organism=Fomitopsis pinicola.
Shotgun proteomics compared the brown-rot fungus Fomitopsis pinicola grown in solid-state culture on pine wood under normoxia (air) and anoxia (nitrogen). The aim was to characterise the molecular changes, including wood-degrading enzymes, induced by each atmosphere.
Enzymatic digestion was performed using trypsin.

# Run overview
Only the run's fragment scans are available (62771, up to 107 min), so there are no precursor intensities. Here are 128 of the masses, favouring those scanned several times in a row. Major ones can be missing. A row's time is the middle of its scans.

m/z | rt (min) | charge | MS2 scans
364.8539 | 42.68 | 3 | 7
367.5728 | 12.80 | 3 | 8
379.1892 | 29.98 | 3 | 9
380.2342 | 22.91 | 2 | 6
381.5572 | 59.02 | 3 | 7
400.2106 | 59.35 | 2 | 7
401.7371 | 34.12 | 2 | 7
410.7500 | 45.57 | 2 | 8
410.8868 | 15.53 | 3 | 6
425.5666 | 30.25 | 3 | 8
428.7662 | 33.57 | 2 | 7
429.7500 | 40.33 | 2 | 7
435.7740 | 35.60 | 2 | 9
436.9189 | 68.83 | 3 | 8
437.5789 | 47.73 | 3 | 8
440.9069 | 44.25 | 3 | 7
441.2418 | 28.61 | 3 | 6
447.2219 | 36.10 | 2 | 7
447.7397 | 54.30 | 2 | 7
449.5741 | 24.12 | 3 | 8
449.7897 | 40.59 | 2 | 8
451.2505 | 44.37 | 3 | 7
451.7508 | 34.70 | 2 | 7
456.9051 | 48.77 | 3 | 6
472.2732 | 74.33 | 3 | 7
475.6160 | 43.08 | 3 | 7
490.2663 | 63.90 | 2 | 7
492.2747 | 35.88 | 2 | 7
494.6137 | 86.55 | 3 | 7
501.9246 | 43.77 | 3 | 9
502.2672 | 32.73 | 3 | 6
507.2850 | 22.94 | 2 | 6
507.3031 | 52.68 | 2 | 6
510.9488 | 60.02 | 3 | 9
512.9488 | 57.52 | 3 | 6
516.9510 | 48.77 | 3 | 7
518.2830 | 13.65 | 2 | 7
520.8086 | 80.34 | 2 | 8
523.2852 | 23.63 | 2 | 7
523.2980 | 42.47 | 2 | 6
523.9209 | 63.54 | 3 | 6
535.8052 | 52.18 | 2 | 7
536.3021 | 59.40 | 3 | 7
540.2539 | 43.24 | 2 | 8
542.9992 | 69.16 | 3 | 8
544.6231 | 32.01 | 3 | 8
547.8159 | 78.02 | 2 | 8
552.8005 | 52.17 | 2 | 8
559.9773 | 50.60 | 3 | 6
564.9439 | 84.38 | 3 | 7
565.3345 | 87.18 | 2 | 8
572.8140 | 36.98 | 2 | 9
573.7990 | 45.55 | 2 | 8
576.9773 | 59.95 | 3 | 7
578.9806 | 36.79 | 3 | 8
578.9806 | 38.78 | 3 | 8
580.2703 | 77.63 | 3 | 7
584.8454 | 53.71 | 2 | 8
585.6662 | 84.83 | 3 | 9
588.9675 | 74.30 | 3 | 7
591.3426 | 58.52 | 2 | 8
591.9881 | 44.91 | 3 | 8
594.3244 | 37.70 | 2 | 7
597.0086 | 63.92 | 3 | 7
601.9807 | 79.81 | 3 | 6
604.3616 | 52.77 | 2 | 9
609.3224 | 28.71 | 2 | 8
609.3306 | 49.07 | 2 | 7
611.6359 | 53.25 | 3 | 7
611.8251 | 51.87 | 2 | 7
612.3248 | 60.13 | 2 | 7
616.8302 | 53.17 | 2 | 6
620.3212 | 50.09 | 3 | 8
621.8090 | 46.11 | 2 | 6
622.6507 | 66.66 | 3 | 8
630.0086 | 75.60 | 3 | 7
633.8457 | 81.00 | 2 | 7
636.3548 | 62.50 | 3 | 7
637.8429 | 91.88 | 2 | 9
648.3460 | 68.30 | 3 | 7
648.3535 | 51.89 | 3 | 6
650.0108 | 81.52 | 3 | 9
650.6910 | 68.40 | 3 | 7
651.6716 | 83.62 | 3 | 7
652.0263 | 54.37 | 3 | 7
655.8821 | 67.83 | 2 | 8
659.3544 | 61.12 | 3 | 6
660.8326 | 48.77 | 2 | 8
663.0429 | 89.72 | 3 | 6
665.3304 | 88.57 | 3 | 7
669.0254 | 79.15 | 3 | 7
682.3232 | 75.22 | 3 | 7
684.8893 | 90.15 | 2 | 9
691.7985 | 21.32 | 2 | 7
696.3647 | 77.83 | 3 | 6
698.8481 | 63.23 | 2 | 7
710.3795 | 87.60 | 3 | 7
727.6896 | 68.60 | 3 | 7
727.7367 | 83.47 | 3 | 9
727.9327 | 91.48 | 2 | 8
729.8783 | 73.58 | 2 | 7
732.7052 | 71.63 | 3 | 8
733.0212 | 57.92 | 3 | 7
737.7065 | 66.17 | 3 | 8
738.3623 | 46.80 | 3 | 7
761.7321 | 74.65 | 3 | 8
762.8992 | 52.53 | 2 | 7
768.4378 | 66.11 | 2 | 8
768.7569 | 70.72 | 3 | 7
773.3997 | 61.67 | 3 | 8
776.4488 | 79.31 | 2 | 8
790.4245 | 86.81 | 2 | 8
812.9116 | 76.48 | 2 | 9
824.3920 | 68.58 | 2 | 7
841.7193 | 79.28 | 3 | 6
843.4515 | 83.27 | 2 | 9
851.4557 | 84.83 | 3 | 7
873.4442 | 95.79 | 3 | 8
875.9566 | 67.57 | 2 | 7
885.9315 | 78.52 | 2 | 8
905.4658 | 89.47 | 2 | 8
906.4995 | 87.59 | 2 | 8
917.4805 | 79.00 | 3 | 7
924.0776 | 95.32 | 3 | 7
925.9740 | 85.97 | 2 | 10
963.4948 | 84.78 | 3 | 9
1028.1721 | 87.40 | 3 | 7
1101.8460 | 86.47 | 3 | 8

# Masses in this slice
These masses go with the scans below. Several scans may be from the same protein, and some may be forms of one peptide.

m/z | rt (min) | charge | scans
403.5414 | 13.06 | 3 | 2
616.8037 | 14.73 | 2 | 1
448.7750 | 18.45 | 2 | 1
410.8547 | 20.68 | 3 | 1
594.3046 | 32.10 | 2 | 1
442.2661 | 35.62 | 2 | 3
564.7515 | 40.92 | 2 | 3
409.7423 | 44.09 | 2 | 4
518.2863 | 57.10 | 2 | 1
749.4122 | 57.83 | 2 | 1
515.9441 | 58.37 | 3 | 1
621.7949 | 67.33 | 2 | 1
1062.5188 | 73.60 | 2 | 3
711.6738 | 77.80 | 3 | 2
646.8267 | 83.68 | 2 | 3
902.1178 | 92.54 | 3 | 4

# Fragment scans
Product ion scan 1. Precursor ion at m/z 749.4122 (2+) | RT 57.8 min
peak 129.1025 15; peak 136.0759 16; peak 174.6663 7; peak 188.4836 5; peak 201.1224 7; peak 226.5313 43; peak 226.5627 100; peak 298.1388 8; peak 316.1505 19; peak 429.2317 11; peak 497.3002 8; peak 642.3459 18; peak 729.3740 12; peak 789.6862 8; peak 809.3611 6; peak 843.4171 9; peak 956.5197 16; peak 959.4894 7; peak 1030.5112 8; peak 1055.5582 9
Peak identities: 129.1025: y1-H2O | 201.1224: b2 | 298.1388: b3-H2O | 316.1505: b3 | 429.2317: b4 | 642.3459: y6 | 729.3740: y7 | 843.4171: y8
Putative peptide: LSDLLLNSPSAPE[Methyl]K [80%]; else anything else [20%]
From: Oxidoreductase AflY (FOMPIDRAFT_1025427, S8FCW0, Fomitopsis schrenkii), if the peptide is right

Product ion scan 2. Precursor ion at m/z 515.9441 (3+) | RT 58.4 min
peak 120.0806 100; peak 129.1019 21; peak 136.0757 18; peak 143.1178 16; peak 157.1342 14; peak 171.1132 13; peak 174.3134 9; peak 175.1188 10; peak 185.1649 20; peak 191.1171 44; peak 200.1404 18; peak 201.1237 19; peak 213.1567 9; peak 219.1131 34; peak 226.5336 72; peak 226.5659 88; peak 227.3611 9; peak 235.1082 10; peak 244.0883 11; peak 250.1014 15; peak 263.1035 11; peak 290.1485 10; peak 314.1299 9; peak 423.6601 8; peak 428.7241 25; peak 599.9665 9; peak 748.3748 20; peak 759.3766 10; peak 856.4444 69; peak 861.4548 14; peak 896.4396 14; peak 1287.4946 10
Peak identities: 120.0806: imm F | 136.0757: imm Y | 175.1188: y1 | 191.1171: a2 | 201.1237: internal LS | 219.1131: b2 | 235.1082: internal YA | 290.1485: b3 | 428.7241: y7(2+) | 759.3766: y6 | 856.4444: y7
Putative peptide: AFALSSLPYANHVR [90%]
From: Uncharacterized protein (FOMPIDRAFT_1112973, S8EJS1, Fomitopsis schrenkii)

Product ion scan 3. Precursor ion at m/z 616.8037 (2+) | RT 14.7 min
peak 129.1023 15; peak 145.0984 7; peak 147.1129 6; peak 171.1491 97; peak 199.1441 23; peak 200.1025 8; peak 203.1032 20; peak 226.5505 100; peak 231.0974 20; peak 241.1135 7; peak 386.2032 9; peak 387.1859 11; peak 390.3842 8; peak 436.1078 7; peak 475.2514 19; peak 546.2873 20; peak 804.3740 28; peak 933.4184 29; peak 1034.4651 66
Peak identities: 129.1023: y1-H2O | 147.1129: y1 | 171.1491: a2 | 199.1441: b2 | 200.1025: internal AQ | 203.1032: internal TE-CO | 231.0974: internal TE | 386.2032: y3-H2O | 387.1859: y3-NH3 | 475.2514: y4 | 546.2873: y5 | 804.3740: y7 | 933.4184: y8 | 1034.4651: y9
Putative peptide: VVTEEEAAQEK [99%]
From: MoaB/Mog domain-containing protein (FOMPIDRAFT_1025409, S8FD29, Fomitopsis schrenkii)

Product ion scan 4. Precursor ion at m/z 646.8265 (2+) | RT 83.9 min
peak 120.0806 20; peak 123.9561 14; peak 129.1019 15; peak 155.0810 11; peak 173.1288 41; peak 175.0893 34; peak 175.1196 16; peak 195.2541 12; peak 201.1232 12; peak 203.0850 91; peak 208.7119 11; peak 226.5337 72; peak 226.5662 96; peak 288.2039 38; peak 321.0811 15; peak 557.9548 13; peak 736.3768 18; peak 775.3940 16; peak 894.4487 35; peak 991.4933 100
Peak identities: 120.0806: imm F | 155.0810: internal PG | 175.0893: a2 | 175.1196: y1 | 203.0850: b2 | 288.2039: y2 | 736.3768: y5 | 894.4487: y7 | 991.4933: y8
Putative peptide: MAVPGTFWDLR [99%]
From: Oxidoreductase AflY (FOMPIDRAFT_1025427, S8FCW0, Fomitopsis schrenkii)

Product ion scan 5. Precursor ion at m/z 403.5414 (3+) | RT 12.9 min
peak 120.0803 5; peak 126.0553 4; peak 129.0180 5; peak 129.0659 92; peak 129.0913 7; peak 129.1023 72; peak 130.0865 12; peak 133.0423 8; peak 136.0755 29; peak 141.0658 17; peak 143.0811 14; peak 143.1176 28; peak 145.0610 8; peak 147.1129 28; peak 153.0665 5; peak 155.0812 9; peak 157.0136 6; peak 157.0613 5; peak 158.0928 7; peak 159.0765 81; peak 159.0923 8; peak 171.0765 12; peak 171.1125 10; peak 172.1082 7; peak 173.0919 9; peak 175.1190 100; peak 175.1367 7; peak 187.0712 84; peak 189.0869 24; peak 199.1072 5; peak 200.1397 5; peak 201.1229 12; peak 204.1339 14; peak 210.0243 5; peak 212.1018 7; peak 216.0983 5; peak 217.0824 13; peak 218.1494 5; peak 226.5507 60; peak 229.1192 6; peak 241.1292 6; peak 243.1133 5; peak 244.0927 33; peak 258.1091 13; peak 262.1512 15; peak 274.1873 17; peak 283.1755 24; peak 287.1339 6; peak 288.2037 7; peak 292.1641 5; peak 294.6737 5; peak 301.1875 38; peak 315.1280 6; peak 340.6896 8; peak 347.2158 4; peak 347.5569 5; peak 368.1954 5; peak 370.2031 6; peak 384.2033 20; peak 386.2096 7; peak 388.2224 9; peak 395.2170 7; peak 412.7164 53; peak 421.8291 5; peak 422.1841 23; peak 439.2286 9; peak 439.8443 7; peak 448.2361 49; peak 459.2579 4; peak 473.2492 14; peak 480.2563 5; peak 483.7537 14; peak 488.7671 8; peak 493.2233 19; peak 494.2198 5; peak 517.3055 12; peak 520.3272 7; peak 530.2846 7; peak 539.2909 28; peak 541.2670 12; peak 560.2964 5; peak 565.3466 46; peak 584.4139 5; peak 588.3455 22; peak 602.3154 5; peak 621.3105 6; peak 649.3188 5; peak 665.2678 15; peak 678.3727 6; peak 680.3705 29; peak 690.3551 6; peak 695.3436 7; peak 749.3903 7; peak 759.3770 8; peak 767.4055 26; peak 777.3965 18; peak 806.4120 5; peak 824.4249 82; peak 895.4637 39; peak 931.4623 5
Peak identities: 129.1023: y1-H2O | 130.0865: y1-NH3 | 136.0755: imm Y | 147.1129: y1 | 204.1339: y2 | 283.1755: y3-H2O | 301.1875: y3 | 370.2031: y4-H2O | 388.2224: y4 | 459.2579: y5 | 480.2563: y9-NH3(2+) | 488.7671: y9(2+) | 530.2846: y10-H2O(2+) | 539.2909: y10(2+) | 560.2964: y6 | 649.3188: b5
Putative peptide: MTRPYTASPGK [90%]
From: Oxidoreductase AflY (FOMPIDRAFT_1025427, S8FCW0, Fomitopsis schrenkii)
Apparently also in the isolation window: KSWAAGDAC[Carbamidomethyl]SR, 3+, precursor 403.52. Ions: 175.1190: y1 | 262.1512: y2 | 422.1841: y3 | 473.2492: b4 | 493.2233: y4 | 665.2678: y6

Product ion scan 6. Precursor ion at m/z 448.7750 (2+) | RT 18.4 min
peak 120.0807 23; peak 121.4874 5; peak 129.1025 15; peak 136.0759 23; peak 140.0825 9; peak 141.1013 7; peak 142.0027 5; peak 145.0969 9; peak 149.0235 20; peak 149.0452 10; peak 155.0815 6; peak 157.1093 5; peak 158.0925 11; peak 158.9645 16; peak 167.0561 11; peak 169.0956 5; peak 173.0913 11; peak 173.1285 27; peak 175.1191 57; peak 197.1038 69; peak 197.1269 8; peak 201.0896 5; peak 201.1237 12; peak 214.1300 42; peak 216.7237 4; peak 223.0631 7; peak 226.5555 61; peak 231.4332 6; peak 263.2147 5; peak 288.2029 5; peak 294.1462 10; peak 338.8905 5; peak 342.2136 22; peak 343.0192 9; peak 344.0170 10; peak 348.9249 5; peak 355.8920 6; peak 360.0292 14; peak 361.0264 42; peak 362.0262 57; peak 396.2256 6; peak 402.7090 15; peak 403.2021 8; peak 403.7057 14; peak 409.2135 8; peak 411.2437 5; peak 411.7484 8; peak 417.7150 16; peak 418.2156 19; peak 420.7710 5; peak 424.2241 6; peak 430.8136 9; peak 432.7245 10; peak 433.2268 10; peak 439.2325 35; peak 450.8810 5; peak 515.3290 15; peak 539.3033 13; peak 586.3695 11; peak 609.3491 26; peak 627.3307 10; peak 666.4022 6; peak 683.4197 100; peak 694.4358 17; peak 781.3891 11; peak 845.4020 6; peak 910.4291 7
Peak identities: 157.1093: y1-H2O | 158.0925: y1-NH3 | 175.1191: y1 | 197.1038: b2-NH3 | 214.1300: b2 | 288.2029: y2 | 342.2136: y6(2+) | 396.2256: internal PALN | 411.7484: y7-NH3(2+) | 515.3290: y4 | 586.3695: y5 | 609.3491: b6 | 683.4197: y6
Putative peptide: GRPALNIR [98%]
From: Oxidoreductase AflY (FOMPIDRAFT_1025427, S8FCW0, Fomitopsis schrenkii)

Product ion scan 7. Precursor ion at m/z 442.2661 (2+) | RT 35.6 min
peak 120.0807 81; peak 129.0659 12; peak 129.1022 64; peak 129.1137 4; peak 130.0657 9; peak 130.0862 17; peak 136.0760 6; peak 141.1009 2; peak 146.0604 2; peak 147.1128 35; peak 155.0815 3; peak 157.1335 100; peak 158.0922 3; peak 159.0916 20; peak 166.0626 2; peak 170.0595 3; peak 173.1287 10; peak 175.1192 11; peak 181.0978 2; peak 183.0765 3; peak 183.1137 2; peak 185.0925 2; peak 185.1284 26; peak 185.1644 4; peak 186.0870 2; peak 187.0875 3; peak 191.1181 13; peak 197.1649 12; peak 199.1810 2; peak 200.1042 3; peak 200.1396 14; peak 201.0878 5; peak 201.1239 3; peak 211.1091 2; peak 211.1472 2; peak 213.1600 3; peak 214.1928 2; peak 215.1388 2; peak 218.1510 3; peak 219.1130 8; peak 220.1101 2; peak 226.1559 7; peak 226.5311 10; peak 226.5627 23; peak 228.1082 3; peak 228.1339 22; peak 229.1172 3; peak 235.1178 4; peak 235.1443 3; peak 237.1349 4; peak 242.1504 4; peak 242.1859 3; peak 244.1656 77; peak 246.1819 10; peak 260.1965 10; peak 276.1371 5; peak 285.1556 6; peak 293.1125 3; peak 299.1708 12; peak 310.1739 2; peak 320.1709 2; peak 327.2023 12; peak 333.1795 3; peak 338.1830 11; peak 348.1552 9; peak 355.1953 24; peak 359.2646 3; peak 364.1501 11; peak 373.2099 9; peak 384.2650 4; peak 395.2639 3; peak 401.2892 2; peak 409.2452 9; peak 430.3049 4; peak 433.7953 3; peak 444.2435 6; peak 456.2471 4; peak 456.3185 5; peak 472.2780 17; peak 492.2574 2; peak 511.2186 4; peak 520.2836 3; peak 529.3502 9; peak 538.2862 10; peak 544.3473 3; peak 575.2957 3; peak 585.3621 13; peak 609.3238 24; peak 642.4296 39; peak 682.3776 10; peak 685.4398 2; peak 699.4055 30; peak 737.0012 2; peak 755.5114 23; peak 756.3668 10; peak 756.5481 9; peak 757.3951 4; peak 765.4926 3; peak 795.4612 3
Peak identities: 129.1022: y1-H2O | 130.0862: y1-NH3 | 147.1128: y1 | 157.1335: a2 | 185.1284: b2 | 226.1559: y2-H2O | 244.1656: y2 | 299.1708: b3 | 327.2023: internal NLV | 355.1953: y3-H2O | 373.2099: y3 | 456.2471: internal NLVE | 472.2780: y4 | 585.3621: y5 | 682.3776: y6-NH3 | 699.4055: y6 | 795.4612: y7-NH3
Putative peptide: ALNLVEPK [99%]
From: protein disulfide-isomerase (FOMPIDRAFT_1022334, S8EKF3, Fomitopsis schrenkii)
Apparently also in the isolation window: TVHPGTWNAVIK, 3+, precursor 441.58. Ions: 201.1239: b2 | 260.1965: y2 | 338.1830: b3 | 359.2646: y3 | 430.3049: y4 | 492.2574: b5 | 544.3473: y5

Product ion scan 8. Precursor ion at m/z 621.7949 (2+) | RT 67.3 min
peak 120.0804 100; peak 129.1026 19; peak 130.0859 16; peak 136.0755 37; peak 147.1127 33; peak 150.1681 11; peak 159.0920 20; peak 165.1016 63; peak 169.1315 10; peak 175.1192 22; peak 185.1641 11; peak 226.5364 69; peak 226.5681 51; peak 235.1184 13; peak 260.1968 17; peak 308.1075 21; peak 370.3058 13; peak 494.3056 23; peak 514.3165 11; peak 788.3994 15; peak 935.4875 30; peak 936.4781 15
Peak identities: 120.0804: imm F | 129.1026: y1-H2O | 130.0859: y1-NH3 | 147.1127: y1 | 260.1968: y2 | 308.1075: b2 | 788.3994: y7 | 935.4875: y8
Putative peptide: FC[Carbamidomethyl]FENGIDLK [90%]
From: MoaB/Mog domain-containing protein (FOMPIDRAFT_1025409, S8FD29, Fomitopsis schrenkii)

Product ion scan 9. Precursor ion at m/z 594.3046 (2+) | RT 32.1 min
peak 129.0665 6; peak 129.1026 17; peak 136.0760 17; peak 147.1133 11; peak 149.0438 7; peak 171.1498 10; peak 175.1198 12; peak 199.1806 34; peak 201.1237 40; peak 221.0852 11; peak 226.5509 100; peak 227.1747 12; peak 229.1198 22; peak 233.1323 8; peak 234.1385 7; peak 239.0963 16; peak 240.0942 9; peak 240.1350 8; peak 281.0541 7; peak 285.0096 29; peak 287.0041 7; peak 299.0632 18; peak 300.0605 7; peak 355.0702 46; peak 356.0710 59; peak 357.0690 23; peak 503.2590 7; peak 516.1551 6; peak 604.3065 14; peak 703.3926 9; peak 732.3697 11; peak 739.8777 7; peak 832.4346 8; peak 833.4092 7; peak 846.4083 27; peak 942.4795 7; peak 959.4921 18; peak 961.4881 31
Peak identities: 175.1198: y1 | 201.1237: a2 | 229.1198: b2 | 503.2590: y4 | 604.3065: y5 | 732.3697: y6 | 846.4083: y7 | 959.4921: y8
Putative peptide: DILNQTAEQR [99%]
From: MoaB/Mog domain-containing protein (FOMPIDRAFT_1025409, S8FD29, Fomitopsis schrenkii)

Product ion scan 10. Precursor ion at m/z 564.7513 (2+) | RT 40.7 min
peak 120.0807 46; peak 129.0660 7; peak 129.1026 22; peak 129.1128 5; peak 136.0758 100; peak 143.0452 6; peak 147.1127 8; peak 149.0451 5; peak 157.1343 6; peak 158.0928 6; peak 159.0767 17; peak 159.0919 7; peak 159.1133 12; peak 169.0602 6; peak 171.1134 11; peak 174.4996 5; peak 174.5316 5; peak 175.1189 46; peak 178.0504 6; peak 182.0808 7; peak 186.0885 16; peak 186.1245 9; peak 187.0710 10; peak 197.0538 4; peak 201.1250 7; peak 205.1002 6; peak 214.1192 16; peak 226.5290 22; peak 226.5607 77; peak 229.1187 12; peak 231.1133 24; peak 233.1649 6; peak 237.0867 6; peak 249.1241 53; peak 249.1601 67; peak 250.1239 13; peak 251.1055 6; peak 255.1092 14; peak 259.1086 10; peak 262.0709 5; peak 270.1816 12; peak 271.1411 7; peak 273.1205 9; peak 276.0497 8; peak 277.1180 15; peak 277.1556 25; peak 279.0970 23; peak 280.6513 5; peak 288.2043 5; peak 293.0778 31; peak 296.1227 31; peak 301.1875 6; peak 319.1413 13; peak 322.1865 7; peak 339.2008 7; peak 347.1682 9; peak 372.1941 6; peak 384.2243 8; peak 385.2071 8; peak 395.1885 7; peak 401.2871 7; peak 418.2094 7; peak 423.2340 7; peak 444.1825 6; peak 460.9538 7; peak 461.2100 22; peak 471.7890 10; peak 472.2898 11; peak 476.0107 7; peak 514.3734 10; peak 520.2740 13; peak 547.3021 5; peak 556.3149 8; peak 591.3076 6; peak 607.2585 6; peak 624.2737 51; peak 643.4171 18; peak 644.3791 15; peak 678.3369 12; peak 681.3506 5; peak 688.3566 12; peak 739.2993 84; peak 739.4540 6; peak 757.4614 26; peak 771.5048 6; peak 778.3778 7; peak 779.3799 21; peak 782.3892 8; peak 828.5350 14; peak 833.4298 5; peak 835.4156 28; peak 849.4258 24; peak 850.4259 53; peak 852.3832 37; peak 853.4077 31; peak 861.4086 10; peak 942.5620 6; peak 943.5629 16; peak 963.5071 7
Peak identities: 120.0807: imm F | 129.1128: imm R | 136.0758: imm Y | 158.0928: y1-NH3 | 175.1189: y1 | 249.1241: a2 | 259.1086: b2-H2O | 273.1205: y2-NH3 | 277.1180: b2 | 347.1682: y3 | 372.1941: b3-H2O | 444.1825: y4-NH3 | 461.2100: y4 | 624.2737: y5 | 739.2993: y6 | 852.3832: y7
Putative peptide: EFIDYNGDR [99%]
From: protein disulfide-isomerase (FOMPIDRAFT_1022334, S8EKF3, Fomitopsis schrenkii)

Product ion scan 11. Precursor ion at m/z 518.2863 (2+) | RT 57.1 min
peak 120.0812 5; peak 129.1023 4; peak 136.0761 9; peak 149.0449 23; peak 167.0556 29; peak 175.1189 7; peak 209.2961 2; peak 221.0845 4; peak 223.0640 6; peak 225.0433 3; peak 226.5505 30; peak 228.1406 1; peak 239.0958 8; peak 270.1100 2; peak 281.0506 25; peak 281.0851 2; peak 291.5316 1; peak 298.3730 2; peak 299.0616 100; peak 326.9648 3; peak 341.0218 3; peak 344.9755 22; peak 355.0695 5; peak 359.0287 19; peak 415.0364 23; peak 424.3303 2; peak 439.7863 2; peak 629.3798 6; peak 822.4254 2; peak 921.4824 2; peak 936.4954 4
Peak identities: 129.1023: a2 | 136.0761: imm Y | 175.1189: y1 | 629.3798: y5 | 936.4954: y8
Putative peptide: VGSYPLLMR [90%]
From: MoaB/Mog domain-containing protein (FOMPIDRAFT_1025409, S8FD29, Fomitopsis schrenkii)

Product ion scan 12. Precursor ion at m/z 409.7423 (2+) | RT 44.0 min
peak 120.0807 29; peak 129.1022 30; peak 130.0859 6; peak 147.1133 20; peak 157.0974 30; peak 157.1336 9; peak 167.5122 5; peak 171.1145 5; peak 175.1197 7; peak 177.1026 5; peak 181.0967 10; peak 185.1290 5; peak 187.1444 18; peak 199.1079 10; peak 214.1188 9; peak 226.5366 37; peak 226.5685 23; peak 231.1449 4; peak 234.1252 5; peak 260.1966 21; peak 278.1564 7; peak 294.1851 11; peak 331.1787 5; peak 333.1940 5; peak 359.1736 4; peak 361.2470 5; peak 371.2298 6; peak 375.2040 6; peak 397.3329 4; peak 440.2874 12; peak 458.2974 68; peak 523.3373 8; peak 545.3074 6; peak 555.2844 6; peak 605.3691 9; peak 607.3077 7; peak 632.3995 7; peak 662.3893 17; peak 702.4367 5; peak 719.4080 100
Peak identities: 120.0807: imm F | 129.1022: a2 | 130.0859: y1-NH3 | 147.1133: y1 | 157.0974: b2 | 171.1145: internal PT-CO | 181.0967: internal PT-H2O | 199.1079: internal PT | 214.1188: b3 | 260.1966: y2 | 294.1851: y5-H2O(2+) | 359.1736: internal GGFP | 361.2470: y3 | 440.2874: y4-H2O | 458.2974: y4 | 605.3691: y5 | 662.3893: y6 | 719.4080: y7
Putative peptide: VGGFPTLK [99%]
From: protein disulfide-isomerase (FOMPIDRAFT_1022334, S8EKF3, Fomitopsis schrenkii)

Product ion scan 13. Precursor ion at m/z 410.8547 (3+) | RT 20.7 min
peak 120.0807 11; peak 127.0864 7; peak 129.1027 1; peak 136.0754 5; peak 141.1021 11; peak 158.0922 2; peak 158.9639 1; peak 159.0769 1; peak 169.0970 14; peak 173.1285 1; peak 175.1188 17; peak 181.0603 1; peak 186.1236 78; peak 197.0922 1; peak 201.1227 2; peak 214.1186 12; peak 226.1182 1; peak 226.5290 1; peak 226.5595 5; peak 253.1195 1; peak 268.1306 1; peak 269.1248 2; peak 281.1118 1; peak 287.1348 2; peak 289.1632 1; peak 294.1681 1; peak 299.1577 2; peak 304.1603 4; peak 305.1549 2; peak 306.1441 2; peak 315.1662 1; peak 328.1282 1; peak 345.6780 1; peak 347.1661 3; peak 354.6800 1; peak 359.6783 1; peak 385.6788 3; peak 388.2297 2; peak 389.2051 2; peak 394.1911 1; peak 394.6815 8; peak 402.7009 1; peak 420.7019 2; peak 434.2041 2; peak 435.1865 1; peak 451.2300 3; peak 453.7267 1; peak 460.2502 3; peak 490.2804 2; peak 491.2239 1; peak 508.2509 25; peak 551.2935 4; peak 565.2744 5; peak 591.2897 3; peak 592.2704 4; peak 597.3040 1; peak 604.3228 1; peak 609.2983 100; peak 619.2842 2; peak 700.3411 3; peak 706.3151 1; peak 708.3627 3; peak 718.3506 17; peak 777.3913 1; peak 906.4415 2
Peak identities: 120.0807: imm F | 158.0922: y1-NH3 | 175.1188: y1 | 299.1577: y5(2+) | 347.1661: y3 | 420.7019: y7(2+) | 460.2502: y4 | 597.3040: y5
Putative peptide: ENFNEHLGDR [90%]
From: Oxidoreductase AflY (FOMPIDRAFT_1025427, S8FCW0, Fomitopsis schrenkii)

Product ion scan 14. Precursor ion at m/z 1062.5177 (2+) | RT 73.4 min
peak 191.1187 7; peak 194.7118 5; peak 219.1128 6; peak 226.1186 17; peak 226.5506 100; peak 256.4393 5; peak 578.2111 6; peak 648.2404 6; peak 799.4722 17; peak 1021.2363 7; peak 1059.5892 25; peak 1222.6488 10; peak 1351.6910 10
Peak identities: 191.1187: a2 | 219.1128: b2 | 799.4722: y8 | 1059.5892: y10 | 1222.6488: y11 | 1351.6910: y12
Putative peptide: AFDDPQVEYPYPIGSAQVK [90%]
From: protein disulfide-isomerase (FOMPIDRAFT_1022334, S8EKF3, Fomitopsis schrenkii)

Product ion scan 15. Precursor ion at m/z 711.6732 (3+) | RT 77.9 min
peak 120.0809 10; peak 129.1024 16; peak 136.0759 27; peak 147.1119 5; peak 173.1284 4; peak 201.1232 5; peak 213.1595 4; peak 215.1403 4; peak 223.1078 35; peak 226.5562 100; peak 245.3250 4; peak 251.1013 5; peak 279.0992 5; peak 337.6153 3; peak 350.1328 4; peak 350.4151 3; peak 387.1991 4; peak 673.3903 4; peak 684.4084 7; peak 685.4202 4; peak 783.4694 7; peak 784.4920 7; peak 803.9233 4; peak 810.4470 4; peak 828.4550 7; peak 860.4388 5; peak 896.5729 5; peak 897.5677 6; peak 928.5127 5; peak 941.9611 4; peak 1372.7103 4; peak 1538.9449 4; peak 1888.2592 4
Peak identities: 120.0809: imm F | 129.1024: y1-H2O | 136.0759: imm Y | 147.1119: y1 | 223.1078: a2 | 251.1013: b2 | 350.1328: internal YDA | 673.3903: y6 | 810.4470: y7 | 860.4388: y14(2+) | 941.9611: y15(2+)
Putative peptide: SYYDAYLHYFHGVLQEK [90%]
From: Oxidoreductase AflY (FOMPIDRAFT_1025427, S8FCW0, Fomitopsis schrenkii)

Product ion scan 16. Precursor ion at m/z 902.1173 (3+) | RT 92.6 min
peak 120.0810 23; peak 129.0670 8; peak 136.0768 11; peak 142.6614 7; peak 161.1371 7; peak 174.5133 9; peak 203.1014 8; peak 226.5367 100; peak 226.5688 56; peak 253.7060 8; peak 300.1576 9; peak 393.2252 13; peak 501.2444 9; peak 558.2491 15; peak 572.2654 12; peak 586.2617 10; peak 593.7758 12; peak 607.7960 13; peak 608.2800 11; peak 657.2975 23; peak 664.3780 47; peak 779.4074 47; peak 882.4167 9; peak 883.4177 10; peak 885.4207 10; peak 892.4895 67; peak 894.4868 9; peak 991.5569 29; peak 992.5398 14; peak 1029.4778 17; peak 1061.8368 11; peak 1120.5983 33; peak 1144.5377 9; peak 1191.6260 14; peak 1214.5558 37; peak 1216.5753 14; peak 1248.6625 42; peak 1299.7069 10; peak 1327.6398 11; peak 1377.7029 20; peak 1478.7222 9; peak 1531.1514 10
Peak identities: 120.0810: imm F | 129.0670: internal GA | 136.0768: imm Y | 300.1576: internal LEG | 393.2252: y3 | 572.2654: b12(2+) | 586.2617: b5 | 657.2975: b6 | 664.3780: y6 | 779.4074: y7 | 882.4167: b9 | 883.4177: b9+i | 892.4895: y8 | 991.5569: y9 | 1029.4778: b10 | 1120.5983: y10 | 1191.6260: y11 | 1214.5558: b13 | 1248.6625: y12 | 1327.6398: b14 | 1377.7029: y13
Putative peptide: VYGEHAPGAFGGALEGAEVLDGTLFAR [99%]
From: Oxidoreductase AflY (FOMPIDRAFT_1025427, S8FCW0, Fomitopsis schrenkii)

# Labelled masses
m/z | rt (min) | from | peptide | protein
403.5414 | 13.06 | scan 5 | MTRPYTASPGK | Oxidoreductase AflY (S8FCW0)
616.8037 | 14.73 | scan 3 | VVTEEEAAQEK | MoaB/Mog domain-containing protein (S8FD29)
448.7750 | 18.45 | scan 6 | GRPALNIR | Oxidoreductase AflY (S8FCW0)
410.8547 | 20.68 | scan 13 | ENFNEHLGDR | Oxidoreductase AflY (S8FCW0)
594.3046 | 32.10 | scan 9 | DILNQTAEQR | MoaB/Mog domain-containing protein (S8FD29)
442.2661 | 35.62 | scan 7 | ALNLVEPK | protein disulfide-isomerase (S8EKF3)
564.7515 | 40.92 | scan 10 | EFIDYNGDR | protein disulfide-isomerase (S8EKF3)
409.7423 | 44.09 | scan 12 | VGGFPTLK | protein disulfide-isomerase (S8EKF3)
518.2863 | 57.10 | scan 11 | VGSYPLLMR | MoaB/Mog domain-containing protein (S8FD29)
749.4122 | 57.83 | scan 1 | LSDLLLNSPSAPE[Methyl]K (uncertain) | Oxidoreductase AflY (S8FCW0), if the peptide is right
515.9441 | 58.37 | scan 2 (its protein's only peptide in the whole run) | AFALSSLPYANHVR | Uncharacterized protein (S8EJS1) (rests on one peptide)
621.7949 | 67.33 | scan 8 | FC[Carbamidomethyl]FENGIDLK | MoaB/Mog domain-containing protein (S8FD29)
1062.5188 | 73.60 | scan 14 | AFDDPQVEYPYPIGSAQVK | protein disulfide-isomerase (S8EKF3)
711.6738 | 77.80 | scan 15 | SYYDAYLHYFHGVLQEK | Oxidoreductase AflY (S8FCW0)
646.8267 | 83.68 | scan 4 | MAVPGTFWDLR | Oxidoreductase AflY (S8FCW0)
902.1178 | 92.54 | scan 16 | VYGEHAPGAFGGALEGAEVLDGTLFAR | Oxidoreductase AflY (S8FCW0)

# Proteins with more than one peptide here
- Scans 3, 8, 9 and 11: 4 peptides of MoaB/Mog domain-containing protein (FOMPIDRAFT_1025409, S8FD29, Fomitopsis schrenkii). These scans cover residues 78-87, 158-167, 262-270 and 299-309 of its 312 residues.
- Scans 4, 5, 6, 13, 15 and 16: 6 peptides of Oxidoreductase AflY (FOMPIDRAFT_1025427, S8FCW0, Fomitopsis schrenkii). These scans cover residues 87-97, 101-127, 377-384, 443-469 and 478-488 of its 492 residues. Scan 1 may belong here too.
- Scans 7, 10, 12 and 14: 4 peptides of protein disulfide-isomerase (FOMPIDRAFT_1022334, S8EKF3, Fomitopsis schrenkii). These scans cover residues 202-220, 298-305, 434-441 and 449-457 of its 500 residues.